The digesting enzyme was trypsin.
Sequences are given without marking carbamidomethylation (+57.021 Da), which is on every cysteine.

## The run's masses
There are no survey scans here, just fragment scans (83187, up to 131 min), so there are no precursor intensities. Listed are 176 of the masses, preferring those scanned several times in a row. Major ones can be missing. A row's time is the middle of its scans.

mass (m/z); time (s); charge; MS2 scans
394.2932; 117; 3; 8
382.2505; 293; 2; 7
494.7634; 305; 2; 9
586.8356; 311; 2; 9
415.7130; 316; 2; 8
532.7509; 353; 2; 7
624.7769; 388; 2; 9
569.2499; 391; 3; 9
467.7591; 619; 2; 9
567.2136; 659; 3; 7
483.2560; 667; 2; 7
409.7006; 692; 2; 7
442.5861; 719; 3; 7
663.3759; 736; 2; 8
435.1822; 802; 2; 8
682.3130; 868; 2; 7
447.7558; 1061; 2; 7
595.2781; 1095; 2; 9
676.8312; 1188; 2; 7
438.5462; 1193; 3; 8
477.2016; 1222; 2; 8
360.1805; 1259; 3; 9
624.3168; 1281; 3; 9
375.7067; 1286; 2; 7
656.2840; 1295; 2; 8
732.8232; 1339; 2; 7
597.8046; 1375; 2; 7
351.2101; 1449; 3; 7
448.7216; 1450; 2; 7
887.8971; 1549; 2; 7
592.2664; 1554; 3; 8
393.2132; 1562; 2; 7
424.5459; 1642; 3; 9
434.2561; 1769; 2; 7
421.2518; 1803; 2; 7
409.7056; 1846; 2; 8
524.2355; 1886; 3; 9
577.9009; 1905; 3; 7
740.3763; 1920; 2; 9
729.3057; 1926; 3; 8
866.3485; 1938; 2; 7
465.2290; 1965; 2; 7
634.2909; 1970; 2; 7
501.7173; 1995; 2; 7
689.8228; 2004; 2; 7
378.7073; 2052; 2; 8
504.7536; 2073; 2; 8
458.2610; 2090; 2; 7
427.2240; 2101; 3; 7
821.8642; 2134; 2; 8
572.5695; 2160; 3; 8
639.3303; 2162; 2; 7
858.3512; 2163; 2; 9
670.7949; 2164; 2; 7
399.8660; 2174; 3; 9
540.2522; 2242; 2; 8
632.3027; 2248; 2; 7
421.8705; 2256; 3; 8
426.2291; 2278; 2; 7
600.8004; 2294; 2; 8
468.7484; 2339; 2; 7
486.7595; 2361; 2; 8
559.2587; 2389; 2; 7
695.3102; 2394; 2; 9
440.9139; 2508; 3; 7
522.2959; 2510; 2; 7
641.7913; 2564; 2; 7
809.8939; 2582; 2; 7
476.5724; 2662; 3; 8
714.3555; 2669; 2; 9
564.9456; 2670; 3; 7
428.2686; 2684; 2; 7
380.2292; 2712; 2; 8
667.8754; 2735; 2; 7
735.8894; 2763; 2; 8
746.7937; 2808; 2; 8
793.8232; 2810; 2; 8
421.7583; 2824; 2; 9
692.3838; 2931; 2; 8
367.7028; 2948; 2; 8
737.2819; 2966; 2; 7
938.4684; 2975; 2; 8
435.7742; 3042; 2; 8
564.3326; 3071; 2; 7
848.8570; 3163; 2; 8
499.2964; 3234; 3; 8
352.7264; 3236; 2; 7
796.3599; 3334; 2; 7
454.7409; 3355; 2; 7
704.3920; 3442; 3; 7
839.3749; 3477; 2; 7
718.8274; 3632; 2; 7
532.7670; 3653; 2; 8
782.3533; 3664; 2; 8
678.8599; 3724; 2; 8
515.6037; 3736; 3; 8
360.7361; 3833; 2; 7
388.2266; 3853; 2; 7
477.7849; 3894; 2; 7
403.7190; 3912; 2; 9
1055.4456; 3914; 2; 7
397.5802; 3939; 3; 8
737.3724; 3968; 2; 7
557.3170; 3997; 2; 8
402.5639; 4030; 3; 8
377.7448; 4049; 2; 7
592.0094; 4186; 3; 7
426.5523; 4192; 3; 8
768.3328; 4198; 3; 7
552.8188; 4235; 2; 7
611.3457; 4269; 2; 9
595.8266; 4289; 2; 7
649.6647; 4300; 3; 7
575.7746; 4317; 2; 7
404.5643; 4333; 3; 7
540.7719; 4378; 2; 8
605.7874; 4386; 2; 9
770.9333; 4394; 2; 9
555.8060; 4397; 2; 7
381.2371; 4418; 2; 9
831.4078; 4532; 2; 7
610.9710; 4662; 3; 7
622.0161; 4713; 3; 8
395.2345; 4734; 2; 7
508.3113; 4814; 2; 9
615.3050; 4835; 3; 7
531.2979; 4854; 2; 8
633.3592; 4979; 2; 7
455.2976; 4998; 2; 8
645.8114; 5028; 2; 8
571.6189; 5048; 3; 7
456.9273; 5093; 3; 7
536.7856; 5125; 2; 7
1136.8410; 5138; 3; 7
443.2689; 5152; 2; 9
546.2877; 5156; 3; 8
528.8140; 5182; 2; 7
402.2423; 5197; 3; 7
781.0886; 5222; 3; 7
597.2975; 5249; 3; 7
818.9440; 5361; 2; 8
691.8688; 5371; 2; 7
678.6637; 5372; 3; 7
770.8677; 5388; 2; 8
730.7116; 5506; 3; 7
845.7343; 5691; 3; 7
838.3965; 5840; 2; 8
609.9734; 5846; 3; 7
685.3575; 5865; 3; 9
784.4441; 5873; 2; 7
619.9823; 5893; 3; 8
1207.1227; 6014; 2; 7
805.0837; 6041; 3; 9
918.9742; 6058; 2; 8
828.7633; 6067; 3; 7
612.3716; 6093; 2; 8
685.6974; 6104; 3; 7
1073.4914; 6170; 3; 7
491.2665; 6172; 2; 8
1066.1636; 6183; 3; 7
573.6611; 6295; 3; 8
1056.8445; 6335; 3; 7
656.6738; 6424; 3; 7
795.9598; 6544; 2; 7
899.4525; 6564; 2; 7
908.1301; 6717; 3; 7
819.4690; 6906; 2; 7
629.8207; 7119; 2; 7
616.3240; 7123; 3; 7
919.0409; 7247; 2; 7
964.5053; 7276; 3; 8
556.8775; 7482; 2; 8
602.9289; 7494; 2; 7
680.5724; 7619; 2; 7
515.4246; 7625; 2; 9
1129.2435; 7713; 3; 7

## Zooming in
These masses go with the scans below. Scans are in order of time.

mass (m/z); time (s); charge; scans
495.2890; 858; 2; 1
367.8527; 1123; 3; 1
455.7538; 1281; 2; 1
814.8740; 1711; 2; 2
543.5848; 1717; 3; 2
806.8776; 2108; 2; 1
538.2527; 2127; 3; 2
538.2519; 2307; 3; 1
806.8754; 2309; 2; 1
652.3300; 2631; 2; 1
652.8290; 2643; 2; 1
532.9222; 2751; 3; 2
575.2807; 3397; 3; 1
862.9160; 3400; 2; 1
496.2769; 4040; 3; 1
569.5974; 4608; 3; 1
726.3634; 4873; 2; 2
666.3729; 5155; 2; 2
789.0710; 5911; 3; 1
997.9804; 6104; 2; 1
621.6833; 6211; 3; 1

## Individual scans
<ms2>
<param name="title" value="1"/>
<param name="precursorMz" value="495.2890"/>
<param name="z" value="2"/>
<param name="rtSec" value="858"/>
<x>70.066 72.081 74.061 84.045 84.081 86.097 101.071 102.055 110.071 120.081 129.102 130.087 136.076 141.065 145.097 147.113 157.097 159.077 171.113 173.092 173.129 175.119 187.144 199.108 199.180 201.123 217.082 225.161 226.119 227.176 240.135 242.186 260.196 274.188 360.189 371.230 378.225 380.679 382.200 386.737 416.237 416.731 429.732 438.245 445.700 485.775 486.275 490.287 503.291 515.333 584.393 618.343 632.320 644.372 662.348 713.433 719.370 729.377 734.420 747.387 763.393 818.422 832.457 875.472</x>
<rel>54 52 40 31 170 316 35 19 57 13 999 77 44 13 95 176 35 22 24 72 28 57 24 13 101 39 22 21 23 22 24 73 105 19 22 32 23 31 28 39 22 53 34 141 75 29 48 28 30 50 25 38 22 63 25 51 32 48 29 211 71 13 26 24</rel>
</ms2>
What each peak is:
ion	m/z
immonium T	74.061
immonium E-18	84.045
immonium K-17	84.081
immonium L/I	86.097
immonium Q	101.071
immonium E	102.055
y1-18	129.102
y1-17	130.087
y1	147.113
b2-17	225.161
b2	242.186
y2	260.196
b3	371.230
y7-17^2+	429.732
y7^2+	438.245
precursor-17^2+	486.275
y4	490.287
y5	618.343
b6	729.377
y6	747.387
Possible peptides: {"LKEQTELK as its M+1 isotope": "very high, 99%"}

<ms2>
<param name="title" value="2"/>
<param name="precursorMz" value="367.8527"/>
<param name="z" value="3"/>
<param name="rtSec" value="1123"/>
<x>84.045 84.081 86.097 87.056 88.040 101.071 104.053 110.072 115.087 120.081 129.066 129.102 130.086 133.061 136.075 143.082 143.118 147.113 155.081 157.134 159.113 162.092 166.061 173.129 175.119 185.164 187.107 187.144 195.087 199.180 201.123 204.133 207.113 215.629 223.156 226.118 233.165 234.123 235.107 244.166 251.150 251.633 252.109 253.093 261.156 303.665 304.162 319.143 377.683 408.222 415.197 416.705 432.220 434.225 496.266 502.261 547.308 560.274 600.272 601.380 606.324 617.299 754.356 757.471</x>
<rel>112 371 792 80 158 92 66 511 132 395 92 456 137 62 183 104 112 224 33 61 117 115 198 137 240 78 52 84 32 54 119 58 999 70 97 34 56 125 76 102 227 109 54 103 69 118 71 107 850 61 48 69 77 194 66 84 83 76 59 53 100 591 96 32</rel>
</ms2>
What each peak is:
ion	m/z
immonium E-18	84.045
immonium L/I	86.097
immonium Q	101.071
immonium H	110.072
immonium F	120.081
int(GA)	129.066
y1	175.119
int(HG)	195.087
a2	207.113
int(IH-28)	223.156
b4-18^2+	234.123
b2	235.107
int(IH)	251.150
int(HGG)	252.109
y2	304.162
y7^2+	377.683
y3-17	415.197
y3	432.220
y8^2+	434.225
y5	560.274
y6-17	600.272
y6	617.299
y7	754.356
Possible peptides: {"SFIHGGAQER": "very high, 99%"}

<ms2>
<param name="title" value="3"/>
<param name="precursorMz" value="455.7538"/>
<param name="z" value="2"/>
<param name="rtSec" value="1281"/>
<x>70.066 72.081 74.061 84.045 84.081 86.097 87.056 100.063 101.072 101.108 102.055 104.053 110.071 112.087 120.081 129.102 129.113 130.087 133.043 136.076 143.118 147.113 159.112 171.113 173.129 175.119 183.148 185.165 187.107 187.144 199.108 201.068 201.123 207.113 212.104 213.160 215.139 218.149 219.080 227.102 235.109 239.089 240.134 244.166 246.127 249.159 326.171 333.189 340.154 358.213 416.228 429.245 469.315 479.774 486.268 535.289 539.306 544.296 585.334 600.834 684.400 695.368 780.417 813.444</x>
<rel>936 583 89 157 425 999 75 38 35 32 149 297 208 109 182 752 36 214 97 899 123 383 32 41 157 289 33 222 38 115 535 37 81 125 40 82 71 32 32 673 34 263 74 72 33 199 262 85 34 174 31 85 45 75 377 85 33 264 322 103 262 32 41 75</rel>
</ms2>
What each peak is:
ion	m/z
immonium P	70.066
immonium V	72.081
immonium E-18	84.045
immonium K-17	84.081
immonium N	87.056
immonium K	101.108
immonium E	102.055
y1-18	129.102
y1-17	130.087
y1	147.113
a2	199.108
y2-17	201.123
y2	218.149
b2	227.102
b3	326.171
y4	429.245
y5	486.268
y6	585.334
y7	684.400
y8	813.444
Possible peptides: {"PEVVGPNAK": "very high, 99%"}

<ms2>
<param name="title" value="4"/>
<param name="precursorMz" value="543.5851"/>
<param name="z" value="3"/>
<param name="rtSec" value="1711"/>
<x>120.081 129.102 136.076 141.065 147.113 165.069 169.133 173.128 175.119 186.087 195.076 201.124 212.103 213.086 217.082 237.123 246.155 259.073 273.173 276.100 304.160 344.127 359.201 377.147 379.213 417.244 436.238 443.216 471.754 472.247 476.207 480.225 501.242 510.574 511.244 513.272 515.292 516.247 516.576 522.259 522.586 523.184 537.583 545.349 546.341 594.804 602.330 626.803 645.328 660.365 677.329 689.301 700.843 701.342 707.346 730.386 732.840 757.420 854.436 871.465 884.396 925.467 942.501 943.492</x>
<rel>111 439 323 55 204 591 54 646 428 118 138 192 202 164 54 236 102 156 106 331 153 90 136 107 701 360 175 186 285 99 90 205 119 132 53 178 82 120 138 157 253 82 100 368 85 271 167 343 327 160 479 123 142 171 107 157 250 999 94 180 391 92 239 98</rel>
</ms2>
What each peak is:
ion	m/z
immonium Y	136.076
y1	175.119
int(AN)	186.087
b2-64	212.103
int(PD)	213.086
b2-17	259.073
y4^2+	273.173
b2	276.100
y2	304.160
b3	377.147
y6^2+	379.213
y3	417.244
y7^2+	436.238
y8^2+	471.754
b4-17	523.184
precursor-18^3+	537.583
y4	545.349
y10-64^2+	594.804
y10^2+	626.803
y11-64^2+	645.328
y5	660.365
y11^2+	677.329
y12-17^2+	732.840
y6	757.420
y7-17	854.436
y7	871.465
y8-17	925.467
y8	942.501
Possible peptides: {"M[Oxidation]QTYM[Oxidation]ANPDKIER": "very high, 99%"}

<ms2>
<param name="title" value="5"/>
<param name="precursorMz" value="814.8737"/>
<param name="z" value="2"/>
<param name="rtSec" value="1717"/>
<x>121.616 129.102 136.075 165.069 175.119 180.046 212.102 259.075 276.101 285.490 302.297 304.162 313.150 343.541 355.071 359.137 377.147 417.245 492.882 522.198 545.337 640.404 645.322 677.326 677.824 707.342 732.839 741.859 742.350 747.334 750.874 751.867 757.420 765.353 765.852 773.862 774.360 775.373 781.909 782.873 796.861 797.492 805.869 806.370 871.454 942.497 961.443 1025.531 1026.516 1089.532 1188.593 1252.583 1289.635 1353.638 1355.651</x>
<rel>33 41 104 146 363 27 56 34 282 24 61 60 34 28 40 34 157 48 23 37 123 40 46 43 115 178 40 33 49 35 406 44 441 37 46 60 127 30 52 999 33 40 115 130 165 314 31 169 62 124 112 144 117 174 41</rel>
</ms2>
The same neutral mass as scan 4, at another charge and at about the same time. Recurring here: that scan's y1, y2, y3, y4, y6, y7, y8 and y11^2+.
What each peak is:
ion	m/z
immonium Y	136.075
y1	175.119
b2-64	212.102
b2-17	259.075
b2	276.101
y2	304.162
b3-64	313.150
b3-18	359.137
b3	377.147
y3	417.245
b4-18	522.198
y4	545.337
y11-64^2+	645.322
y11^2+	677.326
y12-17^2+	732.839
y6	757.420
precursor-64^2+	782.873
precursor-18^2+	805.869
precursor-17^2+	806.370
y7	871.454
y8	942.497
y9-64	1025.531
y9	1089.532
y10-64	1188.593
y10	1252.583
y11	1353.638
Possible peptides: {"M[Oxidation]QTYM[Oxidation]ANPDKIER": "very high, 99%"}

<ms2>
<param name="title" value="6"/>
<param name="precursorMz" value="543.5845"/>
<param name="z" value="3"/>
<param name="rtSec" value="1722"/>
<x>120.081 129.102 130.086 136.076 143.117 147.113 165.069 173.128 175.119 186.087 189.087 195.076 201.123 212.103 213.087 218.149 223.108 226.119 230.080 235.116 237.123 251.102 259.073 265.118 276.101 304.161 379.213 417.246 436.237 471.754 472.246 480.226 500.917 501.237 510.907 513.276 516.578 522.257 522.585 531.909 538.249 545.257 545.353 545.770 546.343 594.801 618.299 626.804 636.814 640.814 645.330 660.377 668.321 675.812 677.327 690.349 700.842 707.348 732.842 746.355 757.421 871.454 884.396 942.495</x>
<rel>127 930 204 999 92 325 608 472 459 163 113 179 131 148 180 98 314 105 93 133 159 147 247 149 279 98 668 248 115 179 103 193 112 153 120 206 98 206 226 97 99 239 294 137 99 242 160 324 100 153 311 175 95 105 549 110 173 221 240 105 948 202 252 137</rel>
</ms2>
The same neutral mass as scan 5, at another charge and at about the same time. Recurring here: that scan's b2, y1, y2, y3, y6, y7, y8 and y11^2+.
What each peak is:
ion	m/z
immonium Y	136.076
y1	175.119
int(AN)	186.087
b2-64	212.103
int(PD)	213.087
int(TY-28)	237.123
b2-17	259.073
int(TY)	265.118
b2	276.101
y2	304.161
y6^2+	379.213
y3	417.246
y7^2+	436.237
y8^2+	471.754
y10-64^2+	594.801
y10^2+	626.804
y11-64^2+	645.330
y11-18^2+	668.321
y11^2+	677.327
y12-17^2+	732.842
y6	757.421
y7	871.454
y8	942.495
Possible peptides: {"M[Oxidation]QTYM[Oxidation]ANPDKIER": "very high, 99%"}

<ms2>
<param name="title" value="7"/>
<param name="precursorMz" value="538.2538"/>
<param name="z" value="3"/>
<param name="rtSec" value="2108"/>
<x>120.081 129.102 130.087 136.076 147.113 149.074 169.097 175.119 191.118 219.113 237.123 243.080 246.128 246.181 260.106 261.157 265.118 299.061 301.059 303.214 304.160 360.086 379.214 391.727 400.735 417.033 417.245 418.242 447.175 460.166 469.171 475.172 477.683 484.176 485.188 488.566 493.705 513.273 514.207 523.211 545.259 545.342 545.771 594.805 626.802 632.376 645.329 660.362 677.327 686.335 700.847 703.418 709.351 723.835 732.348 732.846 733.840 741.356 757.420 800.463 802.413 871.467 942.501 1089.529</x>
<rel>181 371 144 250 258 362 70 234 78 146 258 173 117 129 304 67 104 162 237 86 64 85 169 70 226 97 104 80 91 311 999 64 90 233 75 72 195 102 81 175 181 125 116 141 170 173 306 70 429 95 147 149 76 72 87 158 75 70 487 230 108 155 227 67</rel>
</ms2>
Compared with scan 6, the neutral mass is about 15.99 Da lighter. Recurring here: that scan's y2, y3, y6, y6^2+, y7, y8, y10^2+ and y11^2+. Shifted by that mass: that scan's b2 to 260.106.
What each peak is:
ion	m/z
immonium Y	136.076
y1	175.119
b2-17	243.080
b2	260.106
y2	304.160
y6^2+	379.214
y3	417.245
y4	545.342
y10-64^2+	594.805
y10^2+	626.802
y11-64^2+	645.329
y5	660.362
y11^2+	677.327
y12-18^2+	732.348
y12-17^2+	732.846
y12^2+	741.356
y6	757.420
y7	871.467
y8	942.501
y9	1089.529
Possible peptides: {"MQTYM[Oxidation]ANPDKIER": "very high, 99%"}

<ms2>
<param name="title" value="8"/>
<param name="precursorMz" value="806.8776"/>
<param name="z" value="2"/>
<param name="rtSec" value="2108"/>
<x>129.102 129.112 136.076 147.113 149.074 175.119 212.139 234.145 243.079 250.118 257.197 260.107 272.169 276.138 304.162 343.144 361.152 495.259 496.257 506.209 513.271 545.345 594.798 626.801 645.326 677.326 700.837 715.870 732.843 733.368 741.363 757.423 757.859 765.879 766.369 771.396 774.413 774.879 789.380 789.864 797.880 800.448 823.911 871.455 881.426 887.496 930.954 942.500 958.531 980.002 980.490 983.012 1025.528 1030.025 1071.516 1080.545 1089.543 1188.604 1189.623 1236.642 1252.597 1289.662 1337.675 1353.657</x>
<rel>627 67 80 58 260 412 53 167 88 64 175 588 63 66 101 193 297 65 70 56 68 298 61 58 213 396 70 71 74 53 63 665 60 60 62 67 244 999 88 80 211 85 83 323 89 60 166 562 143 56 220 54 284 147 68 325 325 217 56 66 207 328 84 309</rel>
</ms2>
The same neutral mass as scan 7, in a different charge state and at about the same time. Shared peaks include that scan's y4, y6, y7, y8, y9, y10^2+, y11^2+ and y12^2+.
What each peak is:
ion	m/z
immonium R	129.112
immonium Y	136.076
y1	175.119
b2-17	243.079
b2	260.107
y2	304.162
b3-18	343.144
b3	361.152
b4-18	506.209
y4	545.345
y10^2+	626.801
y11-64^2+	645.326
y11^2+	677.326
y12-17^2+	732.843
y12^2+	741.363
y6	757.423
precursor-64^2+	774.879
precursor-18^2+	797.880
y7	871.455
y8	942.500
y9-18	1071.516
y9	1089.543
y10-64	1188.604
y10	1252.597
y11	1353.657
Possible peptides: {"MQTYM[Oxidation]ANPDKIER": "very high, 99%"}

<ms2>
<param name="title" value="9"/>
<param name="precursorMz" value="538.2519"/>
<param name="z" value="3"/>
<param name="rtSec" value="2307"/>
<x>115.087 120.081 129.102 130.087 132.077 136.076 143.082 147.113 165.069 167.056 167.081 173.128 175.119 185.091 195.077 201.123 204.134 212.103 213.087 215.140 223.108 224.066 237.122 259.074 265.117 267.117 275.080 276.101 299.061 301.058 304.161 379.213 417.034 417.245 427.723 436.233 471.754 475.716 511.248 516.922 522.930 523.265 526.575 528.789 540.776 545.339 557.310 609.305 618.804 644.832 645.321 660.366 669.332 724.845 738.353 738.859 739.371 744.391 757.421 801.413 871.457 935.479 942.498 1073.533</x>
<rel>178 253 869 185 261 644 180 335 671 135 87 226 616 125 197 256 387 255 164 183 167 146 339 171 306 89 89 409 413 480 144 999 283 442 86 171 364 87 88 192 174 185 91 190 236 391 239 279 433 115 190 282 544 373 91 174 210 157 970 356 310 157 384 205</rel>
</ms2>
Same precursor as scan 7, but 3 min later. A modification may sit on another residue here, which would move the fragments between the two sites. The peaks in common include scan 7's y2, y3, y4, y5, y6, y6^2+, y7 and y8.
What each peak is:
ion	m/z
immonium Y	136.076
y1	175.119
int(PD-28)	185.091
b2-64	212.103
int(PD)	213.087
int(TY-28)	237.122
b2-17	259.074
int(TY)	265.117
b2	276.101
y2	304.161
y6^2+	379.213
y3	417.245
y7-17^2+	427.723
y7^2+	436.233
y8^2+	471.754
precursor-64^3+	516.922
y4	545.339
y10^2+	618.804
y5	660.366
y11^2+	669.332
y12-17^2+	724.845
y6	757.421
y7	871.457
y8	942.498
y9	1073.533
Possible peptides: {"M[Oxidation]QTYMANPDKIER": "very high, 99%"}

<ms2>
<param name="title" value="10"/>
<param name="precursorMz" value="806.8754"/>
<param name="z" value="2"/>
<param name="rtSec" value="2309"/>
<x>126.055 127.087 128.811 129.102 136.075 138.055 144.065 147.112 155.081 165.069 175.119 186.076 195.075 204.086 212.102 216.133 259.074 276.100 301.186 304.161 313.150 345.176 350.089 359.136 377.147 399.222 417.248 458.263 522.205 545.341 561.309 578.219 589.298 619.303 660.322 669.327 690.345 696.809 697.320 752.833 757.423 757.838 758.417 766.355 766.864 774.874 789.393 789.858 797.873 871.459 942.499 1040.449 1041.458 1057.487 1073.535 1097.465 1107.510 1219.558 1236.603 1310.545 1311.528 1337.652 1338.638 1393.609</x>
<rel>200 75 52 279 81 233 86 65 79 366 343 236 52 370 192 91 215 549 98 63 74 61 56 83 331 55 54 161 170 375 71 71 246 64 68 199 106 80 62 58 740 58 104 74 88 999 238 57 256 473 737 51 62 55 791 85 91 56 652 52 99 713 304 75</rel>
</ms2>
Same neutral mass as scan 9, at another charge and at about the same time. Recurring here: scan 9's y2, y3, y4, y6, y7, y8, y9 and y11^2+.
What each peak is:
ion	m/z
immonium Y	136.075
y1	175.119
b2-64	212.102
b2-17	259.074
b2	276.100
y2	304.161
b3-64	313.150
b3-18	359.136
b3	377.147
y3	417.248
b4-18	522.205
y4	545.341
y11-18^2+	660.322
y11^2+	669.327
y6	757.423
precursor-64^2+	774.874
precursor-18^2+	797.873
y7	871.459
y8	942.499
y9	1073.535
y10-17	1219.558
y10	1236.603
y11	1337.652
Possible peptides: {"M[Oxidation]QTYMANPDKIER": "very high, 99%"}

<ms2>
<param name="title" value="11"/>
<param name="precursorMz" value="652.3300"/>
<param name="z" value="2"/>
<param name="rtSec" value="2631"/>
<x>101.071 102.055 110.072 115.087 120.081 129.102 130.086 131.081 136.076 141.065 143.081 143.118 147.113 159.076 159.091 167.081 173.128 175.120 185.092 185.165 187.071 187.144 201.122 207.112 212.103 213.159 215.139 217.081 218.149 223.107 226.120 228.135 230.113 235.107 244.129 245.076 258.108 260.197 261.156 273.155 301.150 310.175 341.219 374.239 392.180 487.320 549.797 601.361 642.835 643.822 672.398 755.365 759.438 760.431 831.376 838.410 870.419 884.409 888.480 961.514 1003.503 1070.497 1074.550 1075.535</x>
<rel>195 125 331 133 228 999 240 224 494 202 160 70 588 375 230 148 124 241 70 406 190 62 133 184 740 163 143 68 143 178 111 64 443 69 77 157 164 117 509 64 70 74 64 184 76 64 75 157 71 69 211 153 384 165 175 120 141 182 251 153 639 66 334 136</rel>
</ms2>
What each peak is:
ion	m/z
immonium E	102.055
int(AA-28)	115.087
y1-18	129.102
y1-17	130.086
a2	131.081
b2-18	141.065
int(AA)	143.081
y1	147.113
b2	159.076
int(AD)	187.071
b3-18	212.103
int(ES)	217.081
int(NL)	228.135
b3	230.113
y2-17	244.129
int(DE)	245.076
int(AAD)	258.108
y2	261.156
a4	273.155
b4	301.150
int(NLI)	341.219
y3	374.239
y4	487.320
y5	601.361
precursor-17^2+	643.822
y6	672.398
y7	759.438
y8	888.480
y9	1003.503
y10	1074.550
Possible peptides: {"ASAADESANLINK": "very high, 99%"}

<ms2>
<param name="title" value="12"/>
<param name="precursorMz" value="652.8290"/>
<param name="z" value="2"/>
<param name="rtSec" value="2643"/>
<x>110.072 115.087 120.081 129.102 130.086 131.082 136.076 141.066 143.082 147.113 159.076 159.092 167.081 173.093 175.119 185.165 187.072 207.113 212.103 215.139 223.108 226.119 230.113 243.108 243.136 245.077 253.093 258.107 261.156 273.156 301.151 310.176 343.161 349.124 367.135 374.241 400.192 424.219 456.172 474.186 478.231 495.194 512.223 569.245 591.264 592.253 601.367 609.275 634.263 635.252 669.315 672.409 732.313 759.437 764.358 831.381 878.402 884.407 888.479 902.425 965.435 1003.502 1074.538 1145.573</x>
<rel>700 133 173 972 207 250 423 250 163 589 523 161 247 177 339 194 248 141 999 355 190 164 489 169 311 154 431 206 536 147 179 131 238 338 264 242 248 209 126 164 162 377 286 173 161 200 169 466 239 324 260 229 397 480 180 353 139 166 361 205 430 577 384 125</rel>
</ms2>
What each peak is:
ion	m/z
y1-18	129.102
y1-17	130.086
a2	131.082
b2-18	141.066
y1	147.113
b2	159.076
b3-18	212.103
b3	230.113
int(AAD)	258.107
y2	261.156
a4	273.156
b4	301.151
y3	374.241
y5	601.367
y6	672.409
y7	759.437
y8	888.479
y9	1003.502
y10	1074.538
y11	1145.573
Possible peptides: {"ASAADESANLINK as its M+1 isotope": "very high, 99%"}

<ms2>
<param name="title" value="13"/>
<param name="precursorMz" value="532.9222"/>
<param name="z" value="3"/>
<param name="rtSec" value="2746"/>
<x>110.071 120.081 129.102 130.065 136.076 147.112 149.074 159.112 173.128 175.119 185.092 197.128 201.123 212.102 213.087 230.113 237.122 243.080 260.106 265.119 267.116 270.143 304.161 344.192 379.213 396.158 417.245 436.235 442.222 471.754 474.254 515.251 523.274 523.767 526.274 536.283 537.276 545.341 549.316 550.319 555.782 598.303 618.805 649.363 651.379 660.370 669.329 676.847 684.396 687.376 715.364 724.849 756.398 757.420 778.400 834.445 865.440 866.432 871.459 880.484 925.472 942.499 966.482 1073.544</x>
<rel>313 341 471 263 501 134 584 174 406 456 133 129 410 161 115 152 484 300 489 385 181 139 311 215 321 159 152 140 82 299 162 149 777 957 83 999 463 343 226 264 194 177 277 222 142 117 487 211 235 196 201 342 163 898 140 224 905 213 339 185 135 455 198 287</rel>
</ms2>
Against scan 9, the neutral mass is about 15.99 Da lighter. The peaks in common include scan 9's y6^2+, y7, y7^2+, y8, y8^2+, y9, y10^2+ and y11^2+. Shifted by that mass: that scan's b2 to 260.106.
What each peak is:
ion	m/z
immonium Y	136.076
y1	175.119
b2-17	243.080
b2	260.106
y2	304.161
y6^2+	379.213
int(TYM)	396.158
y3	417.245
y7^2+	436.235
y8^2+	471.754
y9^2+	537.276
y4	545.341
y10^2+	618.805
y5	660.370
y11^2+	669.329
y12-17^2+	724.849
y6	757.420
y7	871.459
y8-17	925.472
y8	942.499
y9	1073.544
Possible peptides: {"MQTYMANPDKIER": "very high, 99%"}

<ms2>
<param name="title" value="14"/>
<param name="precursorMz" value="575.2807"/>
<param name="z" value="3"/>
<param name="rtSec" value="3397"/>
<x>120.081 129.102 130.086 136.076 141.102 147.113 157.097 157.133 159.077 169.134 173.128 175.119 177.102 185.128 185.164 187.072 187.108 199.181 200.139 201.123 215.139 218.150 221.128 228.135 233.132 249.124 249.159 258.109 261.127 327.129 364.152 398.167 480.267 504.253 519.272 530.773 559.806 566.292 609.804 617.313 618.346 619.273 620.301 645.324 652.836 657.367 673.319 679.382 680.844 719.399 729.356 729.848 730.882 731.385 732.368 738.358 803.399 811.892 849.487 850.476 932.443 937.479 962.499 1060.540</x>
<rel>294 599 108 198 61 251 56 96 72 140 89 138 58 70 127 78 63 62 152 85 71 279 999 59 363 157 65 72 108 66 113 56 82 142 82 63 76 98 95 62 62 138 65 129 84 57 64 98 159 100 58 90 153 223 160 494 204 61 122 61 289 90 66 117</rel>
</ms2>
What each peak is:
ion	m/z
immonium F	120.081
int(AL-28)	157.133
int(AS)	159.077
y1	175.119
int(AL)	185.128
int(DA)	187.072
int(AK)	200.139
a2	221.128
b2	249.124
int(DAA)	258.109
b3	364.152
y4	504.253
y9^2+	530.773
y10^2+	566.292
y11^2+	609.804
y5	619.273
y12^2+	645.324
y13^2+	680.844
y14-18^2+	729.356
y14-17^2+	729.848
y6	732.368
y14^2+	738.358
y7	803.399
y15^2+	811.892
y8	932.443
y9	1060.540
Possible peptides: {"TFDAASAKEALDNNTR": "very high, 99%"}

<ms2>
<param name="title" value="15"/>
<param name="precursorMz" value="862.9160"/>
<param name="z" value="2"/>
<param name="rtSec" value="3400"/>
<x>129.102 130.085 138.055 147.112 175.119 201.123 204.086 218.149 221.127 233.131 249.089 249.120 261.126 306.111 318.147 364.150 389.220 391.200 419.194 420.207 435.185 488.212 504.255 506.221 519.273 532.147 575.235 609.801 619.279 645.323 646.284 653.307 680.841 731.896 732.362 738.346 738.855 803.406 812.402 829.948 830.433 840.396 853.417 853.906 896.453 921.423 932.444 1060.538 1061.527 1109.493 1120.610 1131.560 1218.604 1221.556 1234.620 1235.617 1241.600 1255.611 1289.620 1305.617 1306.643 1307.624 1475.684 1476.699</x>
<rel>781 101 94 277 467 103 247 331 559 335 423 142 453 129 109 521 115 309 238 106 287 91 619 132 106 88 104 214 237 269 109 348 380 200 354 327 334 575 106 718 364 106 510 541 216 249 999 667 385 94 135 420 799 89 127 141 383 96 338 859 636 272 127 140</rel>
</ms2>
What each peak is:
ion	m/z
y1	175.119
a2	221.127
b2	249.120
b3	364.150
b4	435.185
b5-18	488.212
y4	504.255
b5	506.221
b6-18	575.235
y11^2+	609.801
y5	619.279
y12^2+	645.323
b7-18	646.284
y13^2+	680.841
y6	732.362
y14^2+	738.346
y7	803.406
precursor-18^2+	853.417
precursor-17^2+	853.906
b9	921.423
y8	932.444
y9	1060.538
y10	1131.560
y11	1218.604
y12	1289.620
y14	1475.684
y14 isotope	1476.699
Possible peptides: {"TFDAASAKEALDNNTR as its M+1 isotope": "very high, 99%"}

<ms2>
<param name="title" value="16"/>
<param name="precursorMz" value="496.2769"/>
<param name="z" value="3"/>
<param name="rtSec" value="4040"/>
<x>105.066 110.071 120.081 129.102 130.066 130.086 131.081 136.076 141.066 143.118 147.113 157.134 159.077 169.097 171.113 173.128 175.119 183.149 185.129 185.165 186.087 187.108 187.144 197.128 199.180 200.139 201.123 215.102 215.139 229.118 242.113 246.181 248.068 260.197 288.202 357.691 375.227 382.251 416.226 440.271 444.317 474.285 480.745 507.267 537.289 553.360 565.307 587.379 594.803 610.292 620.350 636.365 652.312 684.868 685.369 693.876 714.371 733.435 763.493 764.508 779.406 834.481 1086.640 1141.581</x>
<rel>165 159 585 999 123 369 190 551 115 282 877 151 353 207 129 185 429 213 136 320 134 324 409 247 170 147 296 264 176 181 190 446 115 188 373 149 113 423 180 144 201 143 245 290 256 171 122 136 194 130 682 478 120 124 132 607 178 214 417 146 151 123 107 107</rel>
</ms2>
What each peak is:
ion	m/z
y1-18	129.102
y1-17	130.086
y1	147.113
a2	187.108
b2	215.102
y2	246.181
y3	375.227
y5	587.379
y11^2+	636.365
y12-18^2+	684.868
y12-17^2+	685.369
y12^2+	693.876
y9	1086.640
Possible peptides: {"VDGQEELKLVEVK as its M+1 isotope": "very high, 99%"}

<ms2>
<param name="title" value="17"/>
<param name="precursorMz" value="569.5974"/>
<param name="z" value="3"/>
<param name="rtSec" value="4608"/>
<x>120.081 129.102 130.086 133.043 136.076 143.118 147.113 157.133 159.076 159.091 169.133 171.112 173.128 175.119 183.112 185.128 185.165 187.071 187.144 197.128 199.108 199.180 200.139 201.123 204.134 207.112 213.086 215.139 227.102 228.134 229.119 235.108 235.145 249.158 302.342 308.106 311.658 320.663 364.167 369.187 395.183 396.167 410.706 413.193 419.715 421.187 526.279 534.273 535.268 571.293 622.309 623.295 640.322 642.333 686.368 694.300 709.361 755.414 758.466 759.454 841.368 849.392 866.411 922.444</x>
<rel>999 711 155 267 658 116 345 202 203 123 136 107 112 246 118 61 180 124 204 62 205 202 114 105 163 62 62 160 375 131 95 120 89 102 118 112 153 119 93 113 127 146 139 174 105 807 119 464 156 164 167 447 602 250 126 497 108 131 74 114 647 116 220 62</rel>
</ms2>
What each peak is:
ion	m/z
immonium F	120.081
y1-18	129.102
y1-17	130.086
immonium C(cam)	133.043
int(IG-28)	143.118
y1	147.113
int(IG)	171.112
int(PE-28)	199.108
int(IN-28)	200.139
y2	204.134
int(PE)	227.102
int(IN)	228.134
int(FC)	308.106
b5-18^2+	311.658
b5^2+	320.663
y3	364.167
b6^2+	369.187
b3-18	395.183
b3-17	396.167
b3	413.193
y4	421.187
b4	526.279
y5	534.273
b5-18	622.309
b5-17	623.295
b5	640.322
y6	694.300
y7	841.368
b7-17	849.392
b7	866.411
Possible peptides: {"QFHINPEFCIGCGK": "very high, 99%"}

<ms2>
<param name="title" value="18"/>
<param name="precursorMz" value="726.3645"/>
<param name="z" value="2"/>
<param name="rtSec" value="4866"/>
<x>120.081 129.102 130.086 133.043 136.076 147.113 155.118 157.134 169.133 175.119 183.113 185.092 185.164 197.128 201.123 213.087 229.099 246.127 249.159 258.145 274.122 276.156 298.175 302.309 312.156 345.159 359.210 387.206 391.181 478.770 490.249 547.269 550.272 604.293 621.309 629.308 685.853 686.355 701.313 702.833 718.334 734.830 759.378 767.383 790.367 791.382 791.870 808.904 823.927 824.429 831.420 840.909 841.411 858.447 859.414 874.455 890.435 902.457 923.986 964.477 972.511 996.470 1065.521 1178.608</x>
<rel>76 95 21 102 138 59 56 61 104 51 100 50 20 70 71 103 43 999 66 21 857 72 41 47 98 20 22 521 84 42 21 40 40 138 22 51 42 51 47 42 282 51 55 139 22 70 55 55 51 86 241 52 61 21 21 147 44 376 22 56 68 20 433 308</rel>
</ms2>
What each peak is:
ion	m/z
y1-18	129.102
y1-17	130.086
a1	133.043
immonium Y	136.076
y1	147.113
a2	246.127
y2-18	258.145
b2	274.122
y2	276.156
a3	359.210
b3	387.206
y3	391.181
y4	490.249
y5	547.269
b4	550.272
y6	604.293
b5	621.309
y7-17	701.313
y7	718.334
y8	831.420
y9	902.457
y10	1065.521
y11	1178.608
Possible peptides: {"CLLYAINGGVDEK": "very high, 99%"}

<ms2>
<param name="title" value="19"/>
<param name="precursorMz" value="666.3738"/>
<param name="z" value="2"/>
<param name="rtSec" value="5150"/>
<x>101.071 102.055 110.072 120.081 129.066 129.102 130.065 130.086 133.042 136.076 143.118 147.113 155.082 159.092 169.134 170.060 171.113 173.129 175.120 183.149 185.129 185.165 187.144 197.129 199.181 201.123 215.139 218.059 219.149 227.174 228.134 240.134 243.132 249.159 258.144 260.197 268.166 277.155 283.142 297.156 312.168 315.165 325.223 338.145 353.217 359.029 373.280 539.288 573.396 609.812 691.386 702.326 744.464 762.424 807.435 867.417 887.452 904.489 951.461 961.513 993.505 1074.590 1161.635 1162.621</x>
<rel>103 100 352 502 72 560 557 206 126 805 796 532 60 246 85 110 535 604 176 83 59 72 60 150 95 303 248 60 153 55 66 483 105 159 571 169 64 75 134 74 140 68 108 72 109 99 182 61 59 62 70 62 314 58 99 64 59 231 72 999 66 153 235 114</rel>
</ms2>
What each peak is:
ion	m/z
y1-18	129.102
y1-17	130.086
immonium C(cam)	133.042
a2	143.118
y1	147.113
b2	171.113
int(IS-28)	173.129
int(IL-28)	199.181
int(IS)	201.123
int(GC)	218.059
int(IL)	227.174
b3-18	240.134
b3	258.144
y2	260.197
int(NSI-18)	297.156
int(NSI)	315.165
b4-18	353.217
y3	373.280
y5	573.396
y7	744.464
y8	904.489
y9	961.513
y10	1074.590
y11	1161.635
Possible peptides: {"GISLGCGNSILIK": "very high, 99%"}

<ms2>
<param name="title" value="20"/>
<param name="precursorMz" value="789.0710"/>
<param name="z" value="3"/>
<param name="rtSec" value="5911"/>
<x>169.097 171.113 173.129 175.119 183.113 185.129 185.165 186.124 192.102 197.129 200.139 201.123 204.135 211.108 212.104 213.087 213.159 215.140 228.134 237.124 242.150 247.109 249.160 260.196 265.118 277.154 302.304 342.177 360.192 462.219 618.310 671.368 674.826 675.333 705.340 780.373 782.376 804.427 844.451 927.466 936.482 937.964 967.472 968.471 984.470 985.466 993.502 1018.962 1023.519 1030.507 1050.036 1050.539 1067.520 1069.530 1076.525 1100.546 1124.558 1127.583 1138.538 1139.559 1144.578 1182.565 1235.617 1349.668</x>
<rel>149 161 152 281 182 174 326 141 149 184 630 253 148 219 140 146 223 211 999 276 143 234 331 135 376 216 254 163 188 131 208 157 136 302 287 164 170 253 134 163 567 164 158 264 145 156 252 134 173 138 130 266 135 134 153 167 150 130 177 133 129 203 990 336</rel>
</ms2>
What each peak is:
ion	m/z
y2-18	186.124
y2	204.135
a2	237.124
b2-18	247.109
b2	265.118
b3-18	360.192
y4	462.219
y7	705.340
y18-18^2+	927.466
y18^2+	936.482
y9	967.472
y9 isotope	968.471
y19^2+	993.502
y20^2+	1050.036
b10-18	1050.539
y11	1182.565
Possible peptides: {"YTINPAITHGISQYVGSVEEGK as its M+2 isotope": "high, 90%"}

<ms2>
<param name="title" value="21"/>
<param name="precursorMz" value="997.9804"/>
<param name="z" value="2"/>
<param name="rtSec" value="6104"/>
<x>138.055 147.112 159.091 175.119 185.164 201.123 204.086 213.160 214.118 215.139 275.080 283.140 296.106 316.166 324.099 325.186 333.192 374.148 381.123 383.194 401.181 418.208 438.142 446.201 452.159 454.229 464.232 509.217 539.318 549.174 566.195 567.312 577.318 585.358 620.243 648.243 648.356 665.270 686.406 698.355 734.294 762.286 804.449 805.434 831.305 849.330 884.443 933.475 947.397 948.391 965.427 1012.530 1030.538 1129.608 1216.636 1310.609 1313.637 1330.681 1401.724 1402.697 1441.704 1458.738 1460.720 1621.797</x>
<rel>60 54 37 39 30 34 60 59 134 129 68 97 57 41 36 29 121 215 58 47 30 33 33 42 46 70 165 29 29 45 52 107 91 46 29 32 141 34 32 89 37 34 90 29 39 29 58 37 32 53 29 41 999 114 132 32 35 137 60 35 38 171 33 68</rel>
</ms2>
What each peak is:
ion	m/z
y1	147.112
immonium W	159.091
b2	214.118
int(NC)	275.080
int(CY-28)	296.106
y2-17	316.166
int(CY)	324.099
y2	333.192
b3	374.148
int(CYG)	381.123
int(VPEG)	383.194
int(NCY)	438.142
int(CYGA)	452.159
int(PEGVA)	454.229
y3	464.232
int(PEGVAI)	567.312
y4	577.318
b6-17	648.243
y5	648.356
b6	665.270
b7-17	762.286
y7	804.449
b9-18	947.397
b9-17	948.391
y9-18	1012.530
y9	1030.538
y10	1129.608
y11	1216.636
y12	1330.681
y13	1401.724
y14-17	1441.704
y14	1458.738
y15	1621.797
Possible peptides: {"VNCYGANSVPEGVAIMWK": "very high, 99%"}

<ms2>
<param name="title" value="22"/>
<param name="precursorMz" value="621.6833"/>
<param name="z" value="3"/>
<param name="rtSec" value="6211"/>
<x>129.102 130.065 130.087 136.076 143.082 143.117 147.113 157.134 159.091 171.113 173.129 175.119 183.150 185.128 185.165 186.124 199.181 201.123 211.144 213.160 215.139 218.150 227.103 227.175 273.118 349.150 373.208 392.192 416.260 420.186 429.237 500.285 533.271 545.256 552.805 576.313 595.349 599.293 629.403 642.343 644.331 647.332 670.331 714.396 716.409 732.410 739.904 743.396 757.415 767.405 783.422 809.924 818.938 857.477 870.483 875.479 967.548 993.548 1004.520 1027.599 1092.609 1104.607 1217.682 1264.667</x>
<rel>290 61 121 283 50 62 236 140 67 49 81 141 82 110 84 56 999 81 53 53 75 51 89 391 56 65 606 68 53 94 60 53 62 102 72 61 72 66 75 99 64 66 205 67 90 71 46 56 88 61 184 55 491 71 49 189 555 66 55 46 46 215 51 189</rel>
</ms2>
What each peak is:
ion	m/z
y1-18	129.102
y1-17	130.087
y1	147.113
int(LA-28)	157.134
int(PI-28)	183.150
int(LA)	185.128
int(LV-28)	185.165
a2	199.181
int(PI)	211.144
int(LV)	213.160
int(PE)	227.103
b2	227.175
int(ASN)	273.118
int(SNF)	349.150
y3	373.208
int(ASNF)	420.186
y5	545.256
y10^2+	552.805
int(PILVGD)	595.349
y6	644.331
y13^2+	739.904
y7	757.415
y14^2+	783.422
y15-18^2+	809.924
y15^2+	818.938
y8	870.483
y16^2+	875.479
y9	967.548
b9	993.548
y10	1104.607
y11	1217.682
Possible peptides: {"LLASNFLHPILVGDPEK": "very high, 99%"}

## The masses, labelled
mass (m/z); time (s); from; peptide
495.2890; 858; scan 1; LKEQTELK as its M+1 isotope
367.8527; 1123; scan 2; SFIHGGAQER
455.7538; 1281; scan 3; PEVVGPNAK
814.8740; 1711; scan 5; M[Oxidation]QTYM[Oxidation]ANPDKIER
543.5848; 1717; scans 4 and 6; M[Oxidation]QTYM[Oxidation]ANPDKIER
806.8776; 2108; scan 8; MQTYM[Oxidation]ANPDKIER
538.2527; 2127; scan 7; MQTYM[Oxidation]ANPDKIER
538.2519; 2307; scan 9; M[Oxidation]QTYMANPDKIER
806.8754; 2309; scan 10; M[Oxidation]QTYMANPDKIER
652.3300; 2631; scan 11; ASAADESANLINK
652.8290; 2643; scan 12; ASAADESANLINK as its M+1 isotope
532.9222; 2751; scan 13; MQTYMANPDKIER
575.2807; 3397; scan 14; TFDAASAKEALDNNTR
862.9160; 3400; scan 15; TFDAASAKEALDNNTR as its M+1 isotope
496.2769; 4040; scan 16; VDGQEELKLVEVK as its M+1 isotope
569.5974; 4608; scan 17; QFHINPEFCIGCGK
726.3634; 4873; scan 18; CLLYAINGGVDEK
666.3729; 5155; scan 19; GISLGCGNSILIK
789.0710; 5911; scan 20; YTINPAITHGISQYVGSVEEGK as its M+2 isotope
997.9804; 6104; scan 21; VNCYGANSVPEGVAIMWK
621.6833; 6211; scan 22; LLASNFLHPILVGDPEK